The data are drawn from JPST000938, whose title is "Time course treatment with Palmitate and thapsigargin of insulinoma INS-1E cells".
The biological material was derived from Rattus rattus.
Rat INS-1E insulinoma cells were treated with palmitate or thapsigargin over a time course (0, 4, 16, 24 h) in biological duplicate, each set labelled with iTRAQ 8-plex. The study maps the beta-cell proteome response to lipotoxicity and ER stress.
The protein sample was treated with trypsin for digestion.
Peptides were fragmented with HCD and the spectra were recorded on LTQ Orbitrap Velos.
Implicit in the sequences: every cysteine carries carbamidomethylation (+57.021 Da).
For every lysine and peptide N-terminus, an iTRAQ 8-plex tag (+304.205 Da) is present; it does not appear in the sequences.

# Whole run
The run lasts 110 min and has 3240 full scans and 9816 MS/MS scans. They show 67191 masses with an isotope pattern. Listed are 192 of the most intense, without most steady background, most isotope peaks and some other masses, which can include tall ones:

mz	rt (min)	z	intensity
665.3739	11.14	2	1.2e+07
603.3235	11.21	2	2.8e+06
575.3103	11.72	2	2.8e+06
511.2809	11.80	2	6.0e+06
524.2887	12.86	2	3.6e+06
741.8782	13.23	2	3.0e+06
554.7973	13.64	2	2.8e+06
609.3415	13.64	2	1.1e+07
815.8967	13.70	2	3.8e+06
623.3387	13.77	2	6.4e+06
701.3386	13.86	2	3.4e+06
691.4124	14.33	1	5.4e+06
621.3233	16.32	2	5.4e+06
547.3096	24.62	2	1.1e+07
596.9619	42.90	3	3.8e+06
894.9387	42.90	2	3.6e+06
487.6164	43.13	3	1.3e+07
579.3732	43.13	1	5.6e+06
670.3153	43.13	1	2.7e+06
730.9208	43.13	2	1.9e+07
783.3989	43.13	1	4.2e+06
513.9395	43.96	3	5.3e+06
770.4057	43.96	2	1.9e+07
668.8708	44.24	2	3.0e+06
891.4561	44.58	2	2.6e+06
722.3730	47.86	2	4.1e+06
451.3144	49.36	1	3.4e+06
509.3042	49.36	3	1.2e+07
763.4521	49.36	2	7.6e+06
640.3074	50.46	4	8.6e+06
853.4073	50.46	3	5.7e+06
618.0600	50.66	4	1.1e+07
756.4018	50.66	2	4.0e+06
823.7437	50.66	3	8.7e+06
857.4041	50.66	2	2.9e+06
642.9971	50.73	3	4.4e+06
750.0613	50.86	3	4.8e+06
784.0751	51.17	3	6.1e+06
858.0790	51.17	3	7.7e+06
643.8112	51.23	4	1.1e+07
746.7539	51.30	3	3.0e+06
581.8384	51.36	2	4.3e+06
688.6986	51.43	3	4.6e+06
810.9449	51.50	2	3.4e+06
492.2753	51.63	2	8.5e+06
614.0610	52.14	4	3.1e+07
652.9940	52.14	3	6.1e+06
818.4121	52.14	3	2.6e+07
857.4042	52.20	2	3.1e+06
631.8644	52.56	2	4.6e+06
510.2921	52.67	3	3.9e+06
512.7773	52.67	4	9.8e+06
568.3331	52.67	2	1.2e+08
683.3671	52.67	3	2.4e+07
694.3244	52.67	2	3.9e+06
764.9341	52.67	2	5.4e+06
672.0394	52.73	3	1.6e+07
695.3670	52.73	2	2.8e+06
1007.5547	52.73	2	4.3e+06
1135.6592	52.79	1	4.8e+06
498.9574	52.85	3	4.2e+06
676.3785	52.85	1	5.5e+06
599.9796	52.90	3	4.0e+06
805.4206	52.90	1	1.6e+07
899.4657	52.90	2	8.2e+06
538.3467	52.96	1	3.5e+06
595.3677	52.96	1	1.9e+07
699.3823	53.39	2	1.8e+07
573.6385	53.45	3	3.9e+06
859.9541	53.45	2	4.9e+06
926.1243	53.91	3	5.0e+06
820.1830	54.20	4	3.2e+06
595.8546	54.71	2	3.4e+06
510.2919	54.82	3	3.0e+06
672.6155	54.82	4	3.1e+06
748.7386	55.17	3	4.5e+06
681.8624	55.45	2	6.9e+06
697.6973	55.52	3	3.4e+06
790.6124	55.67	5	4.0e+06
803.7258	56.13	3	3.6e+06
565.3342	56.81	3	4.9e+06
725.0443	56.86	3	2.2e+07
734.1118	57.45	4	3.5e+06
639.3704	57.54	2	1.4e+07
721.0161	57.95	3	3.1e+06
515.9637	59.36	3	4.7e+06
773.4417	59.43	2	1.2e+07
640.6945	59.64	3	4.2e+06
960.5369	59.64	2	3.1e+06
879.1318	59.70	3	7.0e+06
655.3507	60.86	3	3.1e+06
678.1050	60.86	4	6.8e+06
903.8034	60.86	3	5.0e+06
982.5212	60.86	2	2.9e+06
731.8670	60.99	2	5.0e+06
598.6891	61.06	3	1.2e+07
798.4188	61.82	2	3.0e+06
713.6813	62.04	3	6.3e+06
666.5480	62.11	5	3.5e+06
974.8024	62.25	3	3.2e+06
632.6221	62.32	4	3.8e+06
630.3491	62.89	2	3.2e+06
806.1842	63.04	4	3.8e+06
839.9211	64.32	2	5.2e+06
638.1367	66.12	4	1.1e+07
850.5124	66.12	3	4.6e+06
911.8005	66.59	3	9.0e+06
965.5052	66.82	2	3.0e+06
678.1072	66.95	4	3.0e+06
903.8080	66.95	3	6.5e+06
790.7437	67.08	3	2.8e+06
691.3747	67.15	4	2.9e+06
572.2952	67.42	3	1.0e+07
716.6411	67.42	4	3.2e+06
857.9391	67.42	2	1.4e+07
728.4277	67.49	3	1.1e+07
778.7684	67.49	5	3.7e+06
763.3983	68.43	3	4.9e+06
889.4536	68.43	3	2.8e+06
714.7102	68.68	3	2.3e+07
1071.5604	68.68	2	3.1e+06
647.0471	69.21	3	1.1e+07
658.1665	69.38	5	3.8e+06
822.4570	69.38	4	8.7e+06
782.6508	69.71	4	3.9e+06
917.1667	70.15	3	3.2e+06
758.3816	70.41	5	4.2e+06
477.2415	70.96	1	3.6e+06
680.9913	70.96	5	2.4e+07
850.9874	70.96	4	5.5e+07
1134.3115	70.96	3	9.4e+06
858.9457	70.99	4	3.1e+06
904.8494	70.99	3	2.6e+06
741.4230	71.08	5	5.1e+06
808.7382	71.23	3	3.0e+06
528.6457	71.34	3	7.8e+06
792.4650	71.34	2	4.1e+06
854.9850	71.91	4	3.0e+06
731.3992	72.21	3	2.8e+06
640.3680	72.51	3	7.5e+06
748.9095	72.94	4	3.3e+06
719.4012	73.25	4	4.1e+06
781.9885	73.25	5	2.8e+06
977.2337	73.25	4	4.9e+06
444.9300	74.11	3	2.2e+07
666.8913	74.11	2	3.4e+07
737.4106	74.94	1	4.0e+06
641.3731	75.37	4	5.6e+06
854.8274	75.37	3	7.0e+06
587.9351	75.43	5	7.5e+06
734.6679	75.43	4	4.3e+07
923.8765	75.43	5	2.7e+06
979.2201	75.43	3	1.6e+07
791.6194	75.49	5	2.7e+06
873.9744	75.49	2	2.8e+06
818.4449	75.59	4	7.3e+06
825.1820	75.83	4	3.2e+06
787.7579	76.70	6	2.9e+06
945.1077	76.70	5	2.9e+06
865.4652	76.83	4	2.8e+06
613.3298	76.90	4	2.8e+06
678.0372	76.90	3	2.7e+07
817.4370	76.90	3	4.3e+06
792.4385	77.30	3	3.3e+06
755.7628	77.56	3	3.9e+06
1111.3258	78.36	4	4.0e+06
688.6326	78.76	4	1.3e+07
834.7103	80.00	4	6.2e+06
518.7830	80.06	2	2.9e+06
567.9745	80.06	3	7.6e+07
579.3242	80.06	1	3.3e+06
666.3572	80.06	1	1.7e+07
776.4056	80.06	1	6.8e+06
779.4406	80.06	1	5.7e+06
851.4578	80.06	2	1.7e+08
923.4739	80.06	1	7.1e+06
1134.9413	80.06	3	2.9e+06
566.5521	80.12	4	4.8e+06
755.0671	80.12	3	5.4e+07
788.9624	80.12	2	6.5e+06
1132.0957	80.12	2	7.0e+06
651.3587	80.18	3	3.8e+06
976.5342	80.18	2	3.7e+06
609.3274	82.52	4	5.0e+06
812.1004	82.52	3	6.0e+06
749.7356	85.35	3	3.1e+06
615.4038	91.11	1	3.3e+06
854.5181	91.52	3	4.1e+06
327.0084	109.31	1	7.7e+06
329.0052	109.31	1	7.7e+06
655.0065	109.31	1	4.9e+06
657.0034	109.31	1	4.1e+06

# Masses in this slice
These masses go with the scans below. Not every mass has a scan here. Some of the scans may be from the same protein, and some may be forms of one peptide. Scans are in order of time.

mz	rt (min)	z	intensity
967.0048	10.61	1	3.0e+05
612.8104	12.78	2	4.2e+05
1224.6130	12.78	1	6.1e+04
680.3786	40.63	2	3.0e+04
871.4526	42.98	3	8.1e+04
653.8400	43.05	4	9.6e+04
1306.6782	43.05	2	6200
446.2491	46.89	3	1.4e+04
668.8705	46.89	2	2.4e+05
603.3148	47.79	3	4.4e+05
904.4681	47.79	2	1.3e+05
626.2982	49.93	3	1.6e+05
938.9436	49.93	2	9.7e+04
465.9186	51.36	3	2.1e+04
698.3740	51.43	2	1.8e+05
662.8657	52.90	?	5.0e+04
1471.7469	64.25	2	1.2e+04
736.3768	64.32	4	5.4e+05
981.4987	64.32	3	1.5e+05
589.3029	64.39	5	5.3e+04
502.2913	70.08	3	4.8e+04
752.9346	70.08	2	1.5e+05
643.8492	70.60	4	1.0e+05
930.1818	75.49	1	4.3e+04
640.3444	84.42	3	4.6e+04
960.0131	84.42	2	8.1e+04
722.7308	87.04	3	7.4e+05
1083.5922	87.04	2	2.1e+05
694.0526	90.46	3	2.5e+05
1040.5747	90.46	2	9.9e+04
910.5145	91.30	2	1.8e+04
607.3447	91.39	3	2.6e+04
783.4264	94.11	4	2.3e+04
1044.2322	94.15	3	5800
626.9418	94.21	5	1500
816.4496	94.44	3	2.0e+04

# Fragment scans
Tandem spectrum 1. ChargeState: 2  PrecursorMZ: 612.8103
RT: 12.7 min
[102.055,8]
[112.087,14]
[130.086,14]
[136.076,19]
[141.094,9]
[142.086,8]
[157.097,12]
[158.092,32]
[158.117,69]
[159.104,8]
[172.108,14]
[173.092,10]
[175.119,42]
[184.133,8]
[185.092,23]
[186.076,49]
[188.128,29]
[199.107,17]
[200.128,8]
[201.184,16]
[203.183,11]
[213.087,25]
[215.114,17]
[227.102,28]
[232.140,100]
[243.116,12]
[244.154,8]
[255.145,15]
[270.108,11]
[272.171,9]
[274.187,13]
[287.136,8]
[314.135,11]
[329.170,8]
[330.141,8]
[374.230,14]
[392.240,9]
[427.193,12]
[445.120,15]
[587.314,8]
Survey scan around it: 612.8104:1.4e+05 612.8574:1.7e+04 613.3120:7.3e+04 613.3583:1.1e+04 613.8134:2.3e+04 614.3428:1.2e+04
Match: SPEYPDGR [high]
From: Acetyl-CoA carboxylase 1 (Acaca, P11497, Rattus norvegicus)
Peak assignments: {"102.055": "imm. E", "112.087": "imm. R-NH3", "136.076": "imm. Y", "158.092": "y1-NH3", "175.119": "y1", "215.114": "y2-NH3", "232.140": "y2", "270.108": "int. PDG", "330.141": "y3-NH3", "392.240": "b1", "427.193": "y4-NH3"}

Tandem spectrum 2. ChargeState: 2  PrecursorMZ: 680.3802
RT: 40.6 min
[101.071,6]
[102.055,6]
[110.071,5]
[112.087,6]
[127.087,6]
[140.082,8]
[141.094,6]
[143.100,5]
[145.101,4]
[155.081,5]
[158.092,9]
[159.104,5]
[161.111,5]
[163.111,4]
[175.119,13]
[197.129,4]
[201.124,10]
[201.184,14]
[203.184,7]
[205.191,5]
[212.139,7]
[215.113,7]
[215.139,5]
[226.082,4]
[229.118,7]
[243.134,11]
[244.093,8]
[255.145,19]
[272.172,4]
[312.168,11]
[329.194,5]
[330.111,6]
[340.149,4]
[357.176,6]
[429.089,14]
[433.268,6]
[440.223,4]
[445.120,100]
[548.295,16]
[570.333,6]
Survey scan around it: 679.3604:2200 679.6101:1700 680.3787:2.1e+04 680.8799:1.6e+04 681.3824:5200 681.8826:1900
Match: QDLEIQGPR [very high]
From: Trafficking protein particle complex subunit 8 (Trappc8, A0A8I6AGT6, Rattus norvegicus)
Peak assignments: {"101.071": "imm. Q", "102.055": "imm. E", "112.087": "imm. R-NH3", "158.092": "y1-NH3", "175.119": "y1", "255.145": "y2-NH3", "272.172": "y2", "312.168": "y3-NH3", "329.194": "y3", "433.268": "b1", "440.223": "y4-NH3", "548.295": "b2", "570.333": "y5"}

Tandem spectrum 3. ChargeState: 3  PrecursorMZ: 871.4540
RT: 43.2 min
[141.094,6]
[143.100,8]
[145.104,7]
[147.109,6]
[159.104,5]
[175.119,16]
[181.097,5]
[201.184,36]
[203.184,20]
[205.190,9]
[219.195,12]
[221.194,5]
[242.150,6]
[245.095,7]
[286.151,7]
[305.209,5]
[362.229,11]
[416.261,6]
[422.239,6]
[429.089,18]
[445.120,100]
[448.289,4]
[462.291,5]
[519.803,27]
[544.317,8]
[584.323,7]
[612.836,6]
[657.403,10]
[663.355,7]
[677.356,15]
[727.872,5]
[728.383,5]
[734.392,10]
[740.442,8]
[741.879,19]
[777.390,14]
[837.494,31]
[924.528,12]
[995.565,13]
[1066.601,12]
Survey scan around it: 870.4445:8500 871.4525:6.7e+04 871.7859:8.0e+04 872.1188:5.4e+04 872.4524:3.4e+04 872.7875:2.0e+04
Match: GKEDEGEEAASPM[Oxidation]LQIQR [very high]
From: Cytoplasmic dynein 1 heavy chain 1 (Dync1h1, P38650, Rattus norvegicus)
Peak assignments: {"175.119": "y1", "286.151": "y2-NH3", "305.209": "whole tag", "362.229": "b1", "416.261": "y3", "462.291": "b3²⁺", "519.803": "b4²⁺", "544.317": "y4", "584.323": "b5²⁺", "612.836": "b6²⁺", "657.403": "y5", "677.356": "b7²⁺", "740.442": "y6-CH4SO", "741.879": "b8²⁺", "777.390": "b9²⁺", "837.494": "y7-CH4SO", "924.528": "y8-CH4SO", "995.565": "y9-CH4SO", "1066.601": "y10-CH4SO"}

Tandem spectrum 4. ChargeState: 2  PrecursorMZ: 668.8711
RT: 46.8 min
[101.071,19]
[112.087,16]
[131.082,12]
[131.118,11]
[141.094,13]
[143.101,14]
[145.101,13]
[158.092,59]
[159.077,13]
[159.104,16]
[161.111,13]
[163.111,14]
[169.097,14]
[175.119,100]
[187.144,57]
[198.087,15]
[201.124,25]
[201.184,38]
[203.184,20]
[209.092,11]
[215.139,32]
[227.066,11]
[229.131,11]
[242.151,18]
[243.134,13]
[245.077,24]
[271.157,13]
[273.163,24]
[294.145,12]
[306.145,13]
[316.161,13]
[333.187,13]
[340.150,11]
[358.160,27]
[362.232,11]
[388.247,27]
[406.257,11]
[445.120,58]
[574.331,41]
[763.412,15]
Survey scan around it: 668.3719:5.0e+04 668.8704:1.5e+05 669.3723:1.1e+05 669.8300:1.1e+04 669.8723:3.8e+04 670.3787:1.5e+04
Match: TLEDLQSAR [very high]
From: Dynamin-binding protein (Dnmbp, M0R4F8, Rattus norvegicus)
Peak assignments: {"101.071": "imm. Q", "112.087": "imm. R-NH3", "158.092": "y1-NH3", "175.119": "y1", "229.131": "y2-NH3", "316.161": "y3-NH3", "333.187": "y3", "340.150": "int. LED-H2O", "358.160": "int. LED", "406.257": "b1", "574.331": "y5", "763.412": "b4"}

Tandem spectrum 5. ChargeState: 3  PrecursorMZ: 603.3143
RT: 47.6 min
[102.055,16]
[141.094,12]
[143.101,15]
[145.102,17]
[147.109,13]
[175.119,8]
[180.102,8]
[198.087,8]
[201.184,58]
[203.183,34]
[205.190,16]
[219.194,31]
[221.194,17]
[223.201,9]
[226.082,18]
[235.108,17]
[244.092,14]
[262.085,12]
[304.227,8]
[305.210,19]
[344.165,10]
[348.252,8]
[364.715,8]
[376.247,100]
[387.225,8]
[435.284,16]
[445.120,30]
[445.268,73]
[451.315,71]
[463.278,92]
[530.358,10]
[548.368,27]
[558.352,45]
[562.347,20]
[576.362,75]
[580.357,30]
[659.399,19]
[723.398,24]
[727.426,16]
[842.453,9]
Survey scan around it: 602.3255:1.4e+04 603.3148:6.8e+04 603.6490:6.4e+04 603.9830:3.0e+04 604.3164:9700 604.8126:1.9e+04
Match: ASLM[Oxidation]NEDFEK [very high]
From: Protein kinase C and casein kinase substrate in neurons 2 protein (Pacsin2, Q9QY17, Rattus norvegicus)
Peak assignments: {"102.055": "imm. E", "226.082": "int. NE-H2O", "244.092": "int. NE", "262.085": "int. M[Oxidation]N", "305.210": "whole tag", "348.252": "a1", "376.247": "b1", "435.284": "a2", "445.268": "b2-H2O", "451.315": "y1", "463.278": "b2", "548.368": "a3", "558.352": "b3-H2O", "562.347": "y2-H2O", "576.362": "b3", "580.357": "y2", "659.399": "b4-CH4SO", "723.398": "b4", "727.426": "y3", "842.453": "y4"}

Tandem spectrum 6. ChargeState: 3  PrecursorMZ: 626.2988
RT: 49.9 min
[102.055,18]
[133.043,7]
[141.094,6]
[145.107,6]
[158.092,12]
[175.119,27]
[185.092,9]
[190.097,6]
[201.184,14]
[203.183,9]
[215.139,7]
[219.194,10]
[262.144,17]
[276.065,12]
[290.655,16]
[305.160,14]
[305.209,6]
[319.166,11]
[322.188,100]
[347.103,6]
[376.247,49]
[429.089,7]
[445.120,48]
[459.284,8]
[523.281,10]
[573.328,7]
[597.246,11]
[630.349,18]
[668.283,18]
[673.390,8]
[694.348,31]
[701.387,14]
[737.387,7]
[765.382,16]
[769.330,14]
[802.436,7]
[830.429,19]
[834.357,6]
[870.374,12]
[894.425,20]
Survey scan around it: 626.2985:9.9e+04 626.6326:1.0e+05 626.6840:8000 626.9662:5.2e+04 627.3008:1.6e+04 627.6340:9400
Match: AM[Oxidation]GGGAELTTACDFR [very high]
From: Ethylmalonyl-CoA decarboxylase (Echdc1, Q6AYG5, Rattus norvegicus)
Peak assignments: {"102.055": "imm. E", "133.043": "imm. C(cam)", "158.092": "y1-NH3", "175.119": "y1", "215.139": "int. LT", "276.065": "int. CD", "305.160": "y2-NH3", "305.209": "whole tag", "322.188": "y2", "347.103": "int. ACD", "376.247": "b1", "459.284": "b2-CH4SO", "523.281": "b2", "573.328": "b4-CH4SO", "597.246": "y4", "630.349": "b5-CH4SO", "668.283": "y5", "694.348": "b5", "701.387": "b6-CH4SO", "737.387": "a6", "765.382": "b6", "769.330": "y6", "830.429": "b7-CH4SO", "870.374": "y7", "894.425": "b7"}

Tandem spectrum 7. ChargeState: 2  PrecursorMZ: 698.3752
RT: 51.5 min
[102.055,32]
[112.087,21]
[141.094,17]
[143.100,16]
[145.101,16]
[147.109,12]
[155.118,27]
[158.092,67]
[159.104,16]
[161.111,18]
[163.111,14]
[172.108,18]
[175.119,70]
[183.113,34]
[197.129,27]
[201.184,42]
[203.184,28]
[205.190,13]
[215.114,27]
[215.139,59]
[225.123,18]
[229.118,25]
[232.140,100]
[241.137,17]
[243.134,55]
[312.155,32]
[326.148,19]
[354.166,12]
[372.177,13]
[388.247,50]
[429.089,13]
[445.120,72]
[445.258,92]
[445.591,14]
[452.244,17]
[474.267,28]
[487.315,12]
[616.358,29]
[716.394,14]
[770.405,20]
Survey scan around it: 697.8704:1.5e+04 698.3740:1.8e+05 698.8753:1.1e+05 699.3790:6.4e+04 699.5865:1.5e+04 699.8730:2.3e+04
Match: M[Oxidation]VEIEIEGR [very high]
From: Bromodomain containing 1 (Brd1, D3ZUW8, Rattus norvegicus)
Peak assignments: {"102.055": "imm. E", "112.087": "imm. R-NH3", "158.092": "y1-NH3", "175.119": "y1", "215.114": "y2-NH3", "232.140": "y2", "354.166": "int. EIE-H2O", "372.177": "int. EIE", "452.244": "b1", "474.267": "y4", "487.315": "b2-CH4SO", "616.358": "b3-CH4SO", "716.394": "y6"}

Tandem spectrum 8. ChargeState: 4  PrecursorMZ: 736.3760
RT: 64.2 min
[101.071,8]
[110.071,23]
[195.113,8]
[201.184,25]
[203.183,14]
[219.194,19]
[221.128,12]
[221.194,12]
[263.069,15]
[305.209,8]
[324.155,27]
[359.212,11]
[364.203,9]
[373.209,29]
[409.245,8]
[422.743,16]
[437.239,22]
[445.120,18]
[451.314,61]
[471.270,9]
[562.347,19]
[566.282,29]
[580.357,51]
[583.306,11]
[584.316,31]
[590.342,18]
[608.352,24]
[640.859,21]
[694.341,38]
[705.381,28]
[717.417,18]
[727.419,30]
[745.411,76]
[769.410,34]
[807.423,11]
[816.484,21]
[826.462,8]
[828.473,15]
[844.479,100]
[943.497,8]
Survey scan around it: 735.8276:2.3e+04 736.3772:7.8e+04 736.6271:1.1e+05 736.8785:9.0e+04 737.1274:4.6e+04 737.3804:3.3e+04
Match: TTTHVPPELEQIM[Oxidation]DSDTFEK [very high]
From: CAAX prenyl protease (Zmpste24, A6IS04, Rattus norvegicus)
Peak assignments: {"101.071": "imm. Q", "110.071": "imm. H", "195.113": "int. PP", "263.069": "int. M[Oxidation]D", "305.209": "whole tag", "324.155": "int. PPE", "364.203": "b4-H2O²⁺", "373.209": "b4²⁺", "422.743": "b5²⁺", "437.239": "int. PPEL", "451.314": "y1", "471.270": "b6²⁺", "562.347": "y2-H2O", "566.282": "int. PPELE", "580.357": "y2", "584.316": "b8²⁺", "590.342": "b3-H2O", "608.352": "b3", "640.859": "b9²⁺", "694.341": "y9-H2O²⁺", "705.381": "b10²⁺", "717.417": "a4", "727.419": "y3", "745.411": "b4", "769.410": "b11²⁺", "816.484": "a5", "826.462": "b5-H2O", "828.473": "y4", "844.479": "b5", "943.497": "y5"}

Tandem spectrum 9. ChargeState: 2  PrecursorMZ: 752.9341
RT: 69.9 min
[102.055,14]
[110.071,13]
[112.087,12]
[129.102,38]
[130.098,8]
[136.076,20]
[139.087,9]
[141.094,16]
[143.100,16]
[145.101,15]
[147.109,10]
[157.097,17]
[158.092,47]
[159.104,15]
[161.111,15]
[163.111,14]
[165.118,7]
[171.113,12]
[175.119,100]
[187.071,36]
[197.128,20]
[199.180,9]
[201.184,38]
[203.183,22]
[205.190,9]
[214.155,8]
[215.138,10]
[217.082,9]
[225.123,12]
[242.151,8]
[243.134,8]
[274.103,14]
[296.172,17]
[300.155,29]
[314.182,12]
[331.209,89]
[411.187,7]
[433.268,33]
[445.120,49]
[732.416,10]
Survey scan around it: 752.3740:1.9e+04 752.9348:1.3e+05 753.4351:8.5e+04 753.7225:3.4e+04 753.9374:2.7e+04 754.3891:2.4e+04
Match: QLGELLTDGVR [high]
From: Interferon regulatory factor 2 binding protein 1 (Irf2bp1, D4AAZ8, Rattus norvegicus)
Peak assignments: {"102.055": "imm. E", "112.087": "imm. R-NH3", "158.092": "y1-NH3", "175.119": "y1", "274.103": "int. TDG", "300.155": "int. LGE", "314.182": "y3-NH3", "331.209": "y3", "433.268": "b1", "732.416": "b4"}

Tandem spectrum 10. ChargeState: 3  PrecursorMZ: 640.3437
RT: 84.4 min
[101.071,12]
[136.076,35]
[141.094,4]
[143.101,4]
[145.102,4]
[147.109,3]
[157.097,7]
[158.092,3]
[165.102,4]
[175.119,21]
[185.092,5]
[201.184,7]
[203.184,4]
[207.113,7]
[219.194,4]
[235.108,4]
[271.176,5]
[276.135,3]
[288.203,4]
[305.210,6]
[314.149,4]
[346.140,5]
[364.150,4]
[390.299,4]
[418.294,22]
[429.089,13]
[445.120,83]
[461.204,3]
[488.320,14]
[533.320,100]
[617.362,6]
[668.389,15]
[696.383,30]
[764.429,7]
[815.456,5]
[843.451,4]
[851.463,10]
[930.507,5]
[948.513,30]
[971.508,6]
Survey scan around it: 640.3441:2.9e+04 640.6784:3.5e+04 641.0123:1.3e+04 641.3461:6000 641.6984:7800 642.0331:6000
Match: LDYFQPSFESLIR [very high]
From: Bridging integrator 3 (Bin3, Q68FW8, Rattus norvegicus)
Peak assignments: {"101.071": "imm. Q", "136.076": "imm. Y", "157.097": "int. PS-CO", "158.092": "y1-NH3", "175.119": "y1", "185.092": "int. PS", "207.113": "int. SF-CO", "235.108": "int. SF", "271.176": "y2-NH3", "276.135": "int. FQ", "288.203": "y2", "305.210": "whole tag", "346.140": "int. SFE-H2O", "364.150": "int. SFE", "390.299": "a1", "418.294": "b1", "461.204": "int. PSFE", "488.320": "y4", "533.320": "b2", "617.362": "y5", "668.389": "a3", "696.383": "b3", "764.429": "y6", "815.456": "a4", "843.451": "b4", "851.463": "y7", "930.507": "y8-H2O", "948.513": "y8", "971.508": "b5"}

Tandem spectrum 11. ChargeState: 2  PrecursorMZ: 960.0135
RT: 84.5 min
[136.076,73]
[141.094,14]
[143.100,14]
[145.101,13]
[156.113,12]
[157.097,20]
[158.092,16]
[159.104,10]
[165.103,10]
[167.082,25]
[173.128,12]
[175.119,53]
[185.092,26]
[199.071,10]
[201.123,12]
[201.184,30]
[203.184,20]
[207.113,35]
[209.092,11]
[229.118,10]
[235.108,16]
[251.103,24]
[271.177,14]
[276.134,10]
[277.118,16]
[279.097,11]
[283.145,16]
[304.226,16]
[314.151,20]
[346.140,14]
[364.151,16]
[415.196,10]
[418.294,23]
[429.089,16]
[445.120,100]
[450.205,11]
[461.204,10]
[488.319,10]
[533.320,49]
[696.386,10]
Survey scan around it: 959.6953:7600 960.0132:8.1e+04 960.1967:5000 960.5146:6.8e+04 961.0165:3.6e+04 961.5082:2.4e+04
Same neutral mass as scan 10, in a different charge state and at about the same time. The peaks in common include that scan's b1, b2, b3, y1 and y4.
Match: LDYFQPSFESLIR [high]
From: Bridging integrator 3 (Bin3, Q68FW8, Rattus norvegicus)
Peak assignments: {"136.076": "imm. Y", "158.092": "y1-NH3", "175.119": "y1", "271.177": "y2-NH3", "346.140": "int. SFE-H2O", "364.151": "int. SFE", "418.294": "b1", "461.204": "int. PSFE", "488.319": "y4", "533.320": "b2", "696.386": "b3"}

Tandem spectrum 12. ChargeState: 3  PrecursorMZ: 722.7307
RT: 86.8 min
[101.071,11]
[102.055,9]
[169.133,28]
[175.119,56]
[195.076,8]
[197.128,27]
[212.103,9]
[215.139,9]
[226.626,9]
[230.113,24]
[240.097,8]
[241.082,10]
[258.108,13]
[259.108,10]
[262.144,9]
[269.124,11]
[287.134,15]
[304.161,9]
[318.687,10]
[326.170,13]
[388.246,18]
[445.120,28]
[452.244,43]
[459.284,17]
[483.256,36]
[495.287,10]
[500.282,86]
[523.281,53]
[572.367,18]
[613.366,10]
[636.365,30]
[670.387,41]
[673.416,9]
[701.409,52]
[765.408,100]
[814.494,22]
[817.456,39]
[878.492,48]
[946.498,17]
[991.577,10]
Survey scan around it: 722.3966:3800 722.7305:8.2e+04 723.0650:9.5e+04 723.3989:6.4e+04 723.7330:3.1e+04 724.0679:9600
Match: M[Oxidation]ALELLTQEFGIPVER [very high]
From: Alanine--tRNA ligase, cytoplasmic (Aars1, P50475, Rattus norvegicus)
Peak assignments: {"101.071": "imm. Q", "102.055": "imm. E", "169.133": "int. PV-CO", "175.119": "y1", "197.128": "int. PV", "212.103": "int. TQ-H2O", "215.139": "int. LT", "230.113": "int. TQ", "240.097": "int. QE-H2O", "258.108": "int. QE", "287.134": "y2-NH3", "304.161": "y2", "326.170": "int. PVE", "452.244": "b1", "459.284": "b2-CH4SO", "483.256": "y4-NH3", "495.287": "a2", "500.282": "y4", "523.281": "b2", "572.367": "b3-CH4SO", "613.366": "y5", "636.365": "b3", "670.387": "y6", "701.409": "b4-CH4SO", "765.408": "b4", "814.494": "b5-CH4SO", "817.456": "y7", "878.492": "b5", "946.498": "y8", "991.577": "b6"}

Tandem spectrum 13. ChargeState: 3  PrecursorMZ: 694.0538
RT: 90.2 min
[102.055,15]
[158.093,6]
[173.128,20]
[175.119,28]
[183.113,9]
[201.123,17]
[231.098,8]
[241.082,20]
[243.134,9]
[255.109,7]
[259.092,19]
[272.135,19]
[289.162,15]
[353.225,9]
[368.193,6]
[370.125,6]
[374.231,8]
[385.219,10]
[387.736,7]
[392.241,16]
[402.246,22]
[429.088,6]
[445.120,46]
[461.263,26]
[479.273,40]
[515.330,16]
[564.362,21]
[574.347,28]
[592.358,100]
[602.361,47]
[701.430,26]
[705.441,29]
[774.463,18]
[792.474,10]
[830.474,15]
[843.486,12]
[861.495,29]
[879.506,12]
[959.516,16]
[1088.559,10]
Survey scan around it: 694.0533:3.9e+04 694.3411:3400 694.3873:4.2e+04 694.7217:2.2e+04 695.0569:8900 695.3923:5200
Match: SSLISSLEEEVSILNR [very high]
From: Nuclear mitotic apparatus protein 1 (Numa1, F1LW91, Rattus norvegicus)
Peak assignments: {"102.055": "imm. E", "158.093": "y1-NH3", "173.128": "int. SL-CO", "175.119": "y1", "183.113": "int. SL-H2O", "201.123": "int. SL", "231.098": "int. EE-CO", "241.082": "int. EE-H2O", "243.134": "int. LE", "259.092": "int. EE", "272.135": "y2-NH3", "289.162": "y2", "385.219": "y3-NH3", "392.241": "b1", "402.246": "y3", "461.263": "b2-H2O", "479.273": "b2", "515.330": "y4", "564.362": "a3", "574.347": "b3-H2O", "592.358": "b3", "602.361": "y5", "701.430": "y6", "705.441": "b4", "774.463": "b5-H2O", "792.474": "b5", "830.474": "y7", "861.495": "b6-H2O", "879.506": "b6", "959.516": "y8", "1088.559": "y9"}

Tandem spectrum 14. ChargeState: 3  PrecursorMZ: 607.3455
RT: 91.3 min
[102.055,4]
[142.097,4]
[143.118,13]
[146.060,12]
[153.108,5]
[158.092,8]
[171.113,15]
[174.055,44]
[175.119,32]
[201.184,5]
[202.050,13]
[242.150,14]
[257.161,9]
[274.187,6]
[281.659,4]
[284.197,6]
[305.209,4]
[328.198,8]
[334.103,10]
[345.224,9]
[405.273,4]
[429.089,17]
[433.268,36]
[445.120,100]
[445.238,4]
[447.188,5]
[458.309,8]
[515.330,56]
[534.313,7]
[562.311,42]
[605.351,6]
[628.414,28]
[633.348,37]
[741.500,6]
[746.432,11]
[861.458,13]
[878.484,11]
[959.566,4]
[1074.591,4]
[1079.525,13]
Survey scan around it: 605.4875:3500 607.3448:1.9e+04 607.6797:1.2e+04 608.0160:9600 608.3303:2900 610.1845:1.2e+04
Match: QEAIDW[Dioxidation]LLGLAVR [high]
From: RNA transcription, translation and transport factor protein (Rtraf, Q6QI16, Rattus norvegicus)
Peak assignments: {"102.055": "imm. E", "143.118": "int. LG-CO", "158.092": "y1-NH3", "171.113": "int. LG", "175.119": "y1", "242.150": "int. GLA", "257.161": "y2-NH3", "274.187": "y2", "284.197": "int. LLG", "305.209": "whole tag", "328.198": "y3-NH3", "334.103": "int. DW[Dioxidation]", "345.224": "y3", "405.273": "a1", "433.268": "b1", "445.238": "int. W[Dioxidation]LL", "447.188": "int. IDW[Dioxidation]", "458.309": "y4", "515.330": "y5", "534.313": "a2", "562.311": "b2", "605.351": "a3", "628.414": "y6", "633.348": "b3", "741.500": "y7", "746.432": "b4", "861.458": "b5", "959.566": "y8", "1074.591": "y9", "1079.525": "b6"}

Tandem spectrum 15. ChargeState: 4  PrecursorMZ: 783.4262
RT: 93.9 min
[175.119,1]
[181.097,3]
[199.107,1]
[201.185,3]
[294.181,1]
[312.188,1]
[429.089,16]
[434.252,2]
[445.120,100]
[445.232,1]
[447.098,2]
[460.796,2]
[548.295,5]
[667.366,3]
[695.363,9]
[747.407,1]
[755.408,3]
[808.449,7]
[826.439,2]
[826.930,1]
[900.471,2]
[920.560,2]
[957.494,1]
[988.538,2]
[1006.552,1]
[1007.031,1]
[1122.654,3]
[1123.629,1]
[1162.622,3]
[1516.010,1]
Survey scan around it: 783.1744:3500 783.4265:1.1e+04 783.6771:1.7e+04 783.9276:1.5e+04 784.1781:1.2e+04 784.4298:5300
Match: ENFIPTIVNFSAEEISDAIREK [high]
From: Cytoplasmic dynein 1 heavy chain 1 (Dync1h1, P38650, Rattus norvegicus)
Peak assignments: {"294.181": "int. IPT-H2O", "312.188": "int. IPT", "434.252": "b1", "460.796": "y5²⁺", "548.295": "b2", "667.366": "a3", "695.363": "b3", "747.407": "y10²⁺", "808.449": "b4", "826.439": "y12²⁺", "826.930": "y12²⁺+i", "988.538": "b6-H2O", "1006.552": "b6", "1122.654": "y7"}

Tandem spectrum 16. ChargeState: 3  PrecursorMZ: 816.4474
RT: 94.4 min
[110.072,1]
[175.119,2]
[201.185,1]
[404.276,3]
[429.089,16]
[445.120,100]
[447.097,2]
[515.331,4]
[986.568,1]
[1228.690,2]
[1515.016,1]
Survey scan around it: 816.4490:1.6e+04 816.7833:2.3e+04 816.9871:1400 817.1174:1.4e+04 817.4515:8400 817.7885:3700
Match: unassigned

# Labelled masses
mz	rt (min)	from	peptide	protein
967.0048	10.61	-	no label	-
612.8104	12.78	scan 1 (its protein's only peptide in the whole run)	SPEYPDGR	Acaca (rests on one peptide)
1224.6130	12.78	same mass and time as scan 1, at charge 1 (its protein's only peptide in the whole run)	SPEYPDGR	Acaca (rests on one peptide)
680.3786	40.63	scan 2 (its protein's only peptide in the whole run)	QDLEIQGPR	Trappc8 (rests on one peptide)
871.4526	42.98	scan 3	GKEDEGEEAASPM[Oxidation]LQIQR	Dync1h1
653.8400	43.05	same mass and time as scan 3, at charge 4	GKEDEGEEAASPM[Oxidation]LQIQR	Dync1h1
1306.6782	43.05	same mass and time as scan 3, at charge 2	GKEDEGEEAASPM[Oxidation]LQIQR	Dync1h1
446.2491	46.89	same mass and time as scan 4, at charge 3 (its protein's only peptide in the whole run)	TLEDLQSAR	Dnmbp (rests on one peptide)
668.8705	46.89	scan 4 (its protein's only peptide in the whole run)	TLEDLQSAR	Dnmbp (rests on one peptide)
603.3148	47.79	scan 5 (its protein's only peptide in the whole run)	ASLM[Oxidation]NEDFEK	Pacsin2 (rests on one peptide)
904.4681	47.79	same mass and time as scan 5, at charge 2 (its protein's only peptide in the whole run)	ASLM[Oxidation]NEDFEK	Pacsin2 (rests on one peptide)
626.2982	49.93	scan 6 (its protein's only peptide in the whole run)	AM[Oxidation]GGGAELTTACDFR	Echdc1 (rests on one peptide)
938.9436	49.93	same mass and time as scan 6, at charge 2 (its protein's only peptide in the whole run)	AM[Oxidation]GGGAELTTACDFR	Echdc1 (rests on one peptide)
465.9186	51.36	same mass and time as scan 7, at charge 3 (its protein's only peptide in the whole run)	M[Oxidation]VEIEIEGR	Brd1 (rests on one peptide)
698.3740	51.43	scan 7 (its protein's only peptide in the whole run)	M[Oxidation]VEIEIEGR	Brd1 (rests on one peptide)
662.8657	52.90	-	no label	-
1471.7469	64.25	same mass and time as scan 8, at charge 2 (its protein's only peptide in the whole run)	TTTHVPPELEQIM[Oxidation]DSDTFEK	Zmpste24 (rests on one peptide)
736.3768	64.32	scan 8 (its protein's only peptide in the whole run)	TTTHVPPELEQIM[Oxidation]DSDTFEK	Zmpste24 (rests on one peptide)
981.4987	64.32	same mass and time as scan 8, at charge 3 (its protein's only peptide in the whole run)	TTTHVPPELEQIM[Oxidation]DSDTFEK	Zmpste24 (rests on one peptide)
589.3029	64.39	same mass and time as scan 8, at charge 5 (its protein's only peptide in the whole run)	TTTHVPPELEQIM[Oxidation]DSDTFEK	Zmpste24 (rests on one peptide)
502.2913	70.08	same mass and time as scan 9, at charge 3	QLGELLTDGVR	Irf2bp1
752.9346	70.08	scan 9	QLGELLTDGVR	Irf2bp1
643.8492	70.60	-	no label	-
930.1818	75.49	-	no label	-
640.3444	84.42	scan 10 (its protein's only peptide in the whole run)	LDYFQPSFESLIR	Bin3 (rests on one peptide)
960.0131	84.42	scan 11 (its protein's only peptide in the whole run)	LDYFQPSFESLIR	Bin3 (rests on one peptide)
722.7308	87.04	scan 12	M[Oxidation]ALELLTQEFGIPVER	Aars1
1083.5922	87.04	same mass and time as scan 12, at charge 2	M[Oxidation]ALELLTQEFGIPVER	Aars1
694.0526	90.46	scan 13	SSLISSLEEEVSILNR	Numa1
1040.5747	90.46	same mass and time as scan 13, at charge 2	SSLISSLEEEVSILNR	Numa1
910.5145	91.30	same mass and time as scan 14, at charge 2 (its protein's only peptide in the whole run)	QEAIDW[Dioxidation]LLGLAVR	Rtraf (rests on one peptide)
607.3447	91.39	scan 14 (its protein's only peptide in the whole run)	QEAIDW[Dioxidation]LLGLAVR	Rtraf (rests on one peptide)
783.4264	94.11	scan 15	ENFIPTIVNFSAEEISDAIREK	Dync1h1
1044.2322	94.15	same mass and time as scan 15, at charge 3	ENFIPTIVNFSAEEISDAIREK	Dync1h1
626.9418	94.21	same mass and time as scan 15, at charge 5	ENFIPTIVNFSAEEISDAIREK	Dync1h1
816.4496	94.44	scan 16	no label	-

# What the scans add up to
- Scans 3 and 15: 2 peptides of Cytoplasmic dynein 1 heavy chain 1 (Dync1h1, P38650, Rattus norvegicus). These scans cover residues 2398-2415 and 3343-3364 of its 4644 residues.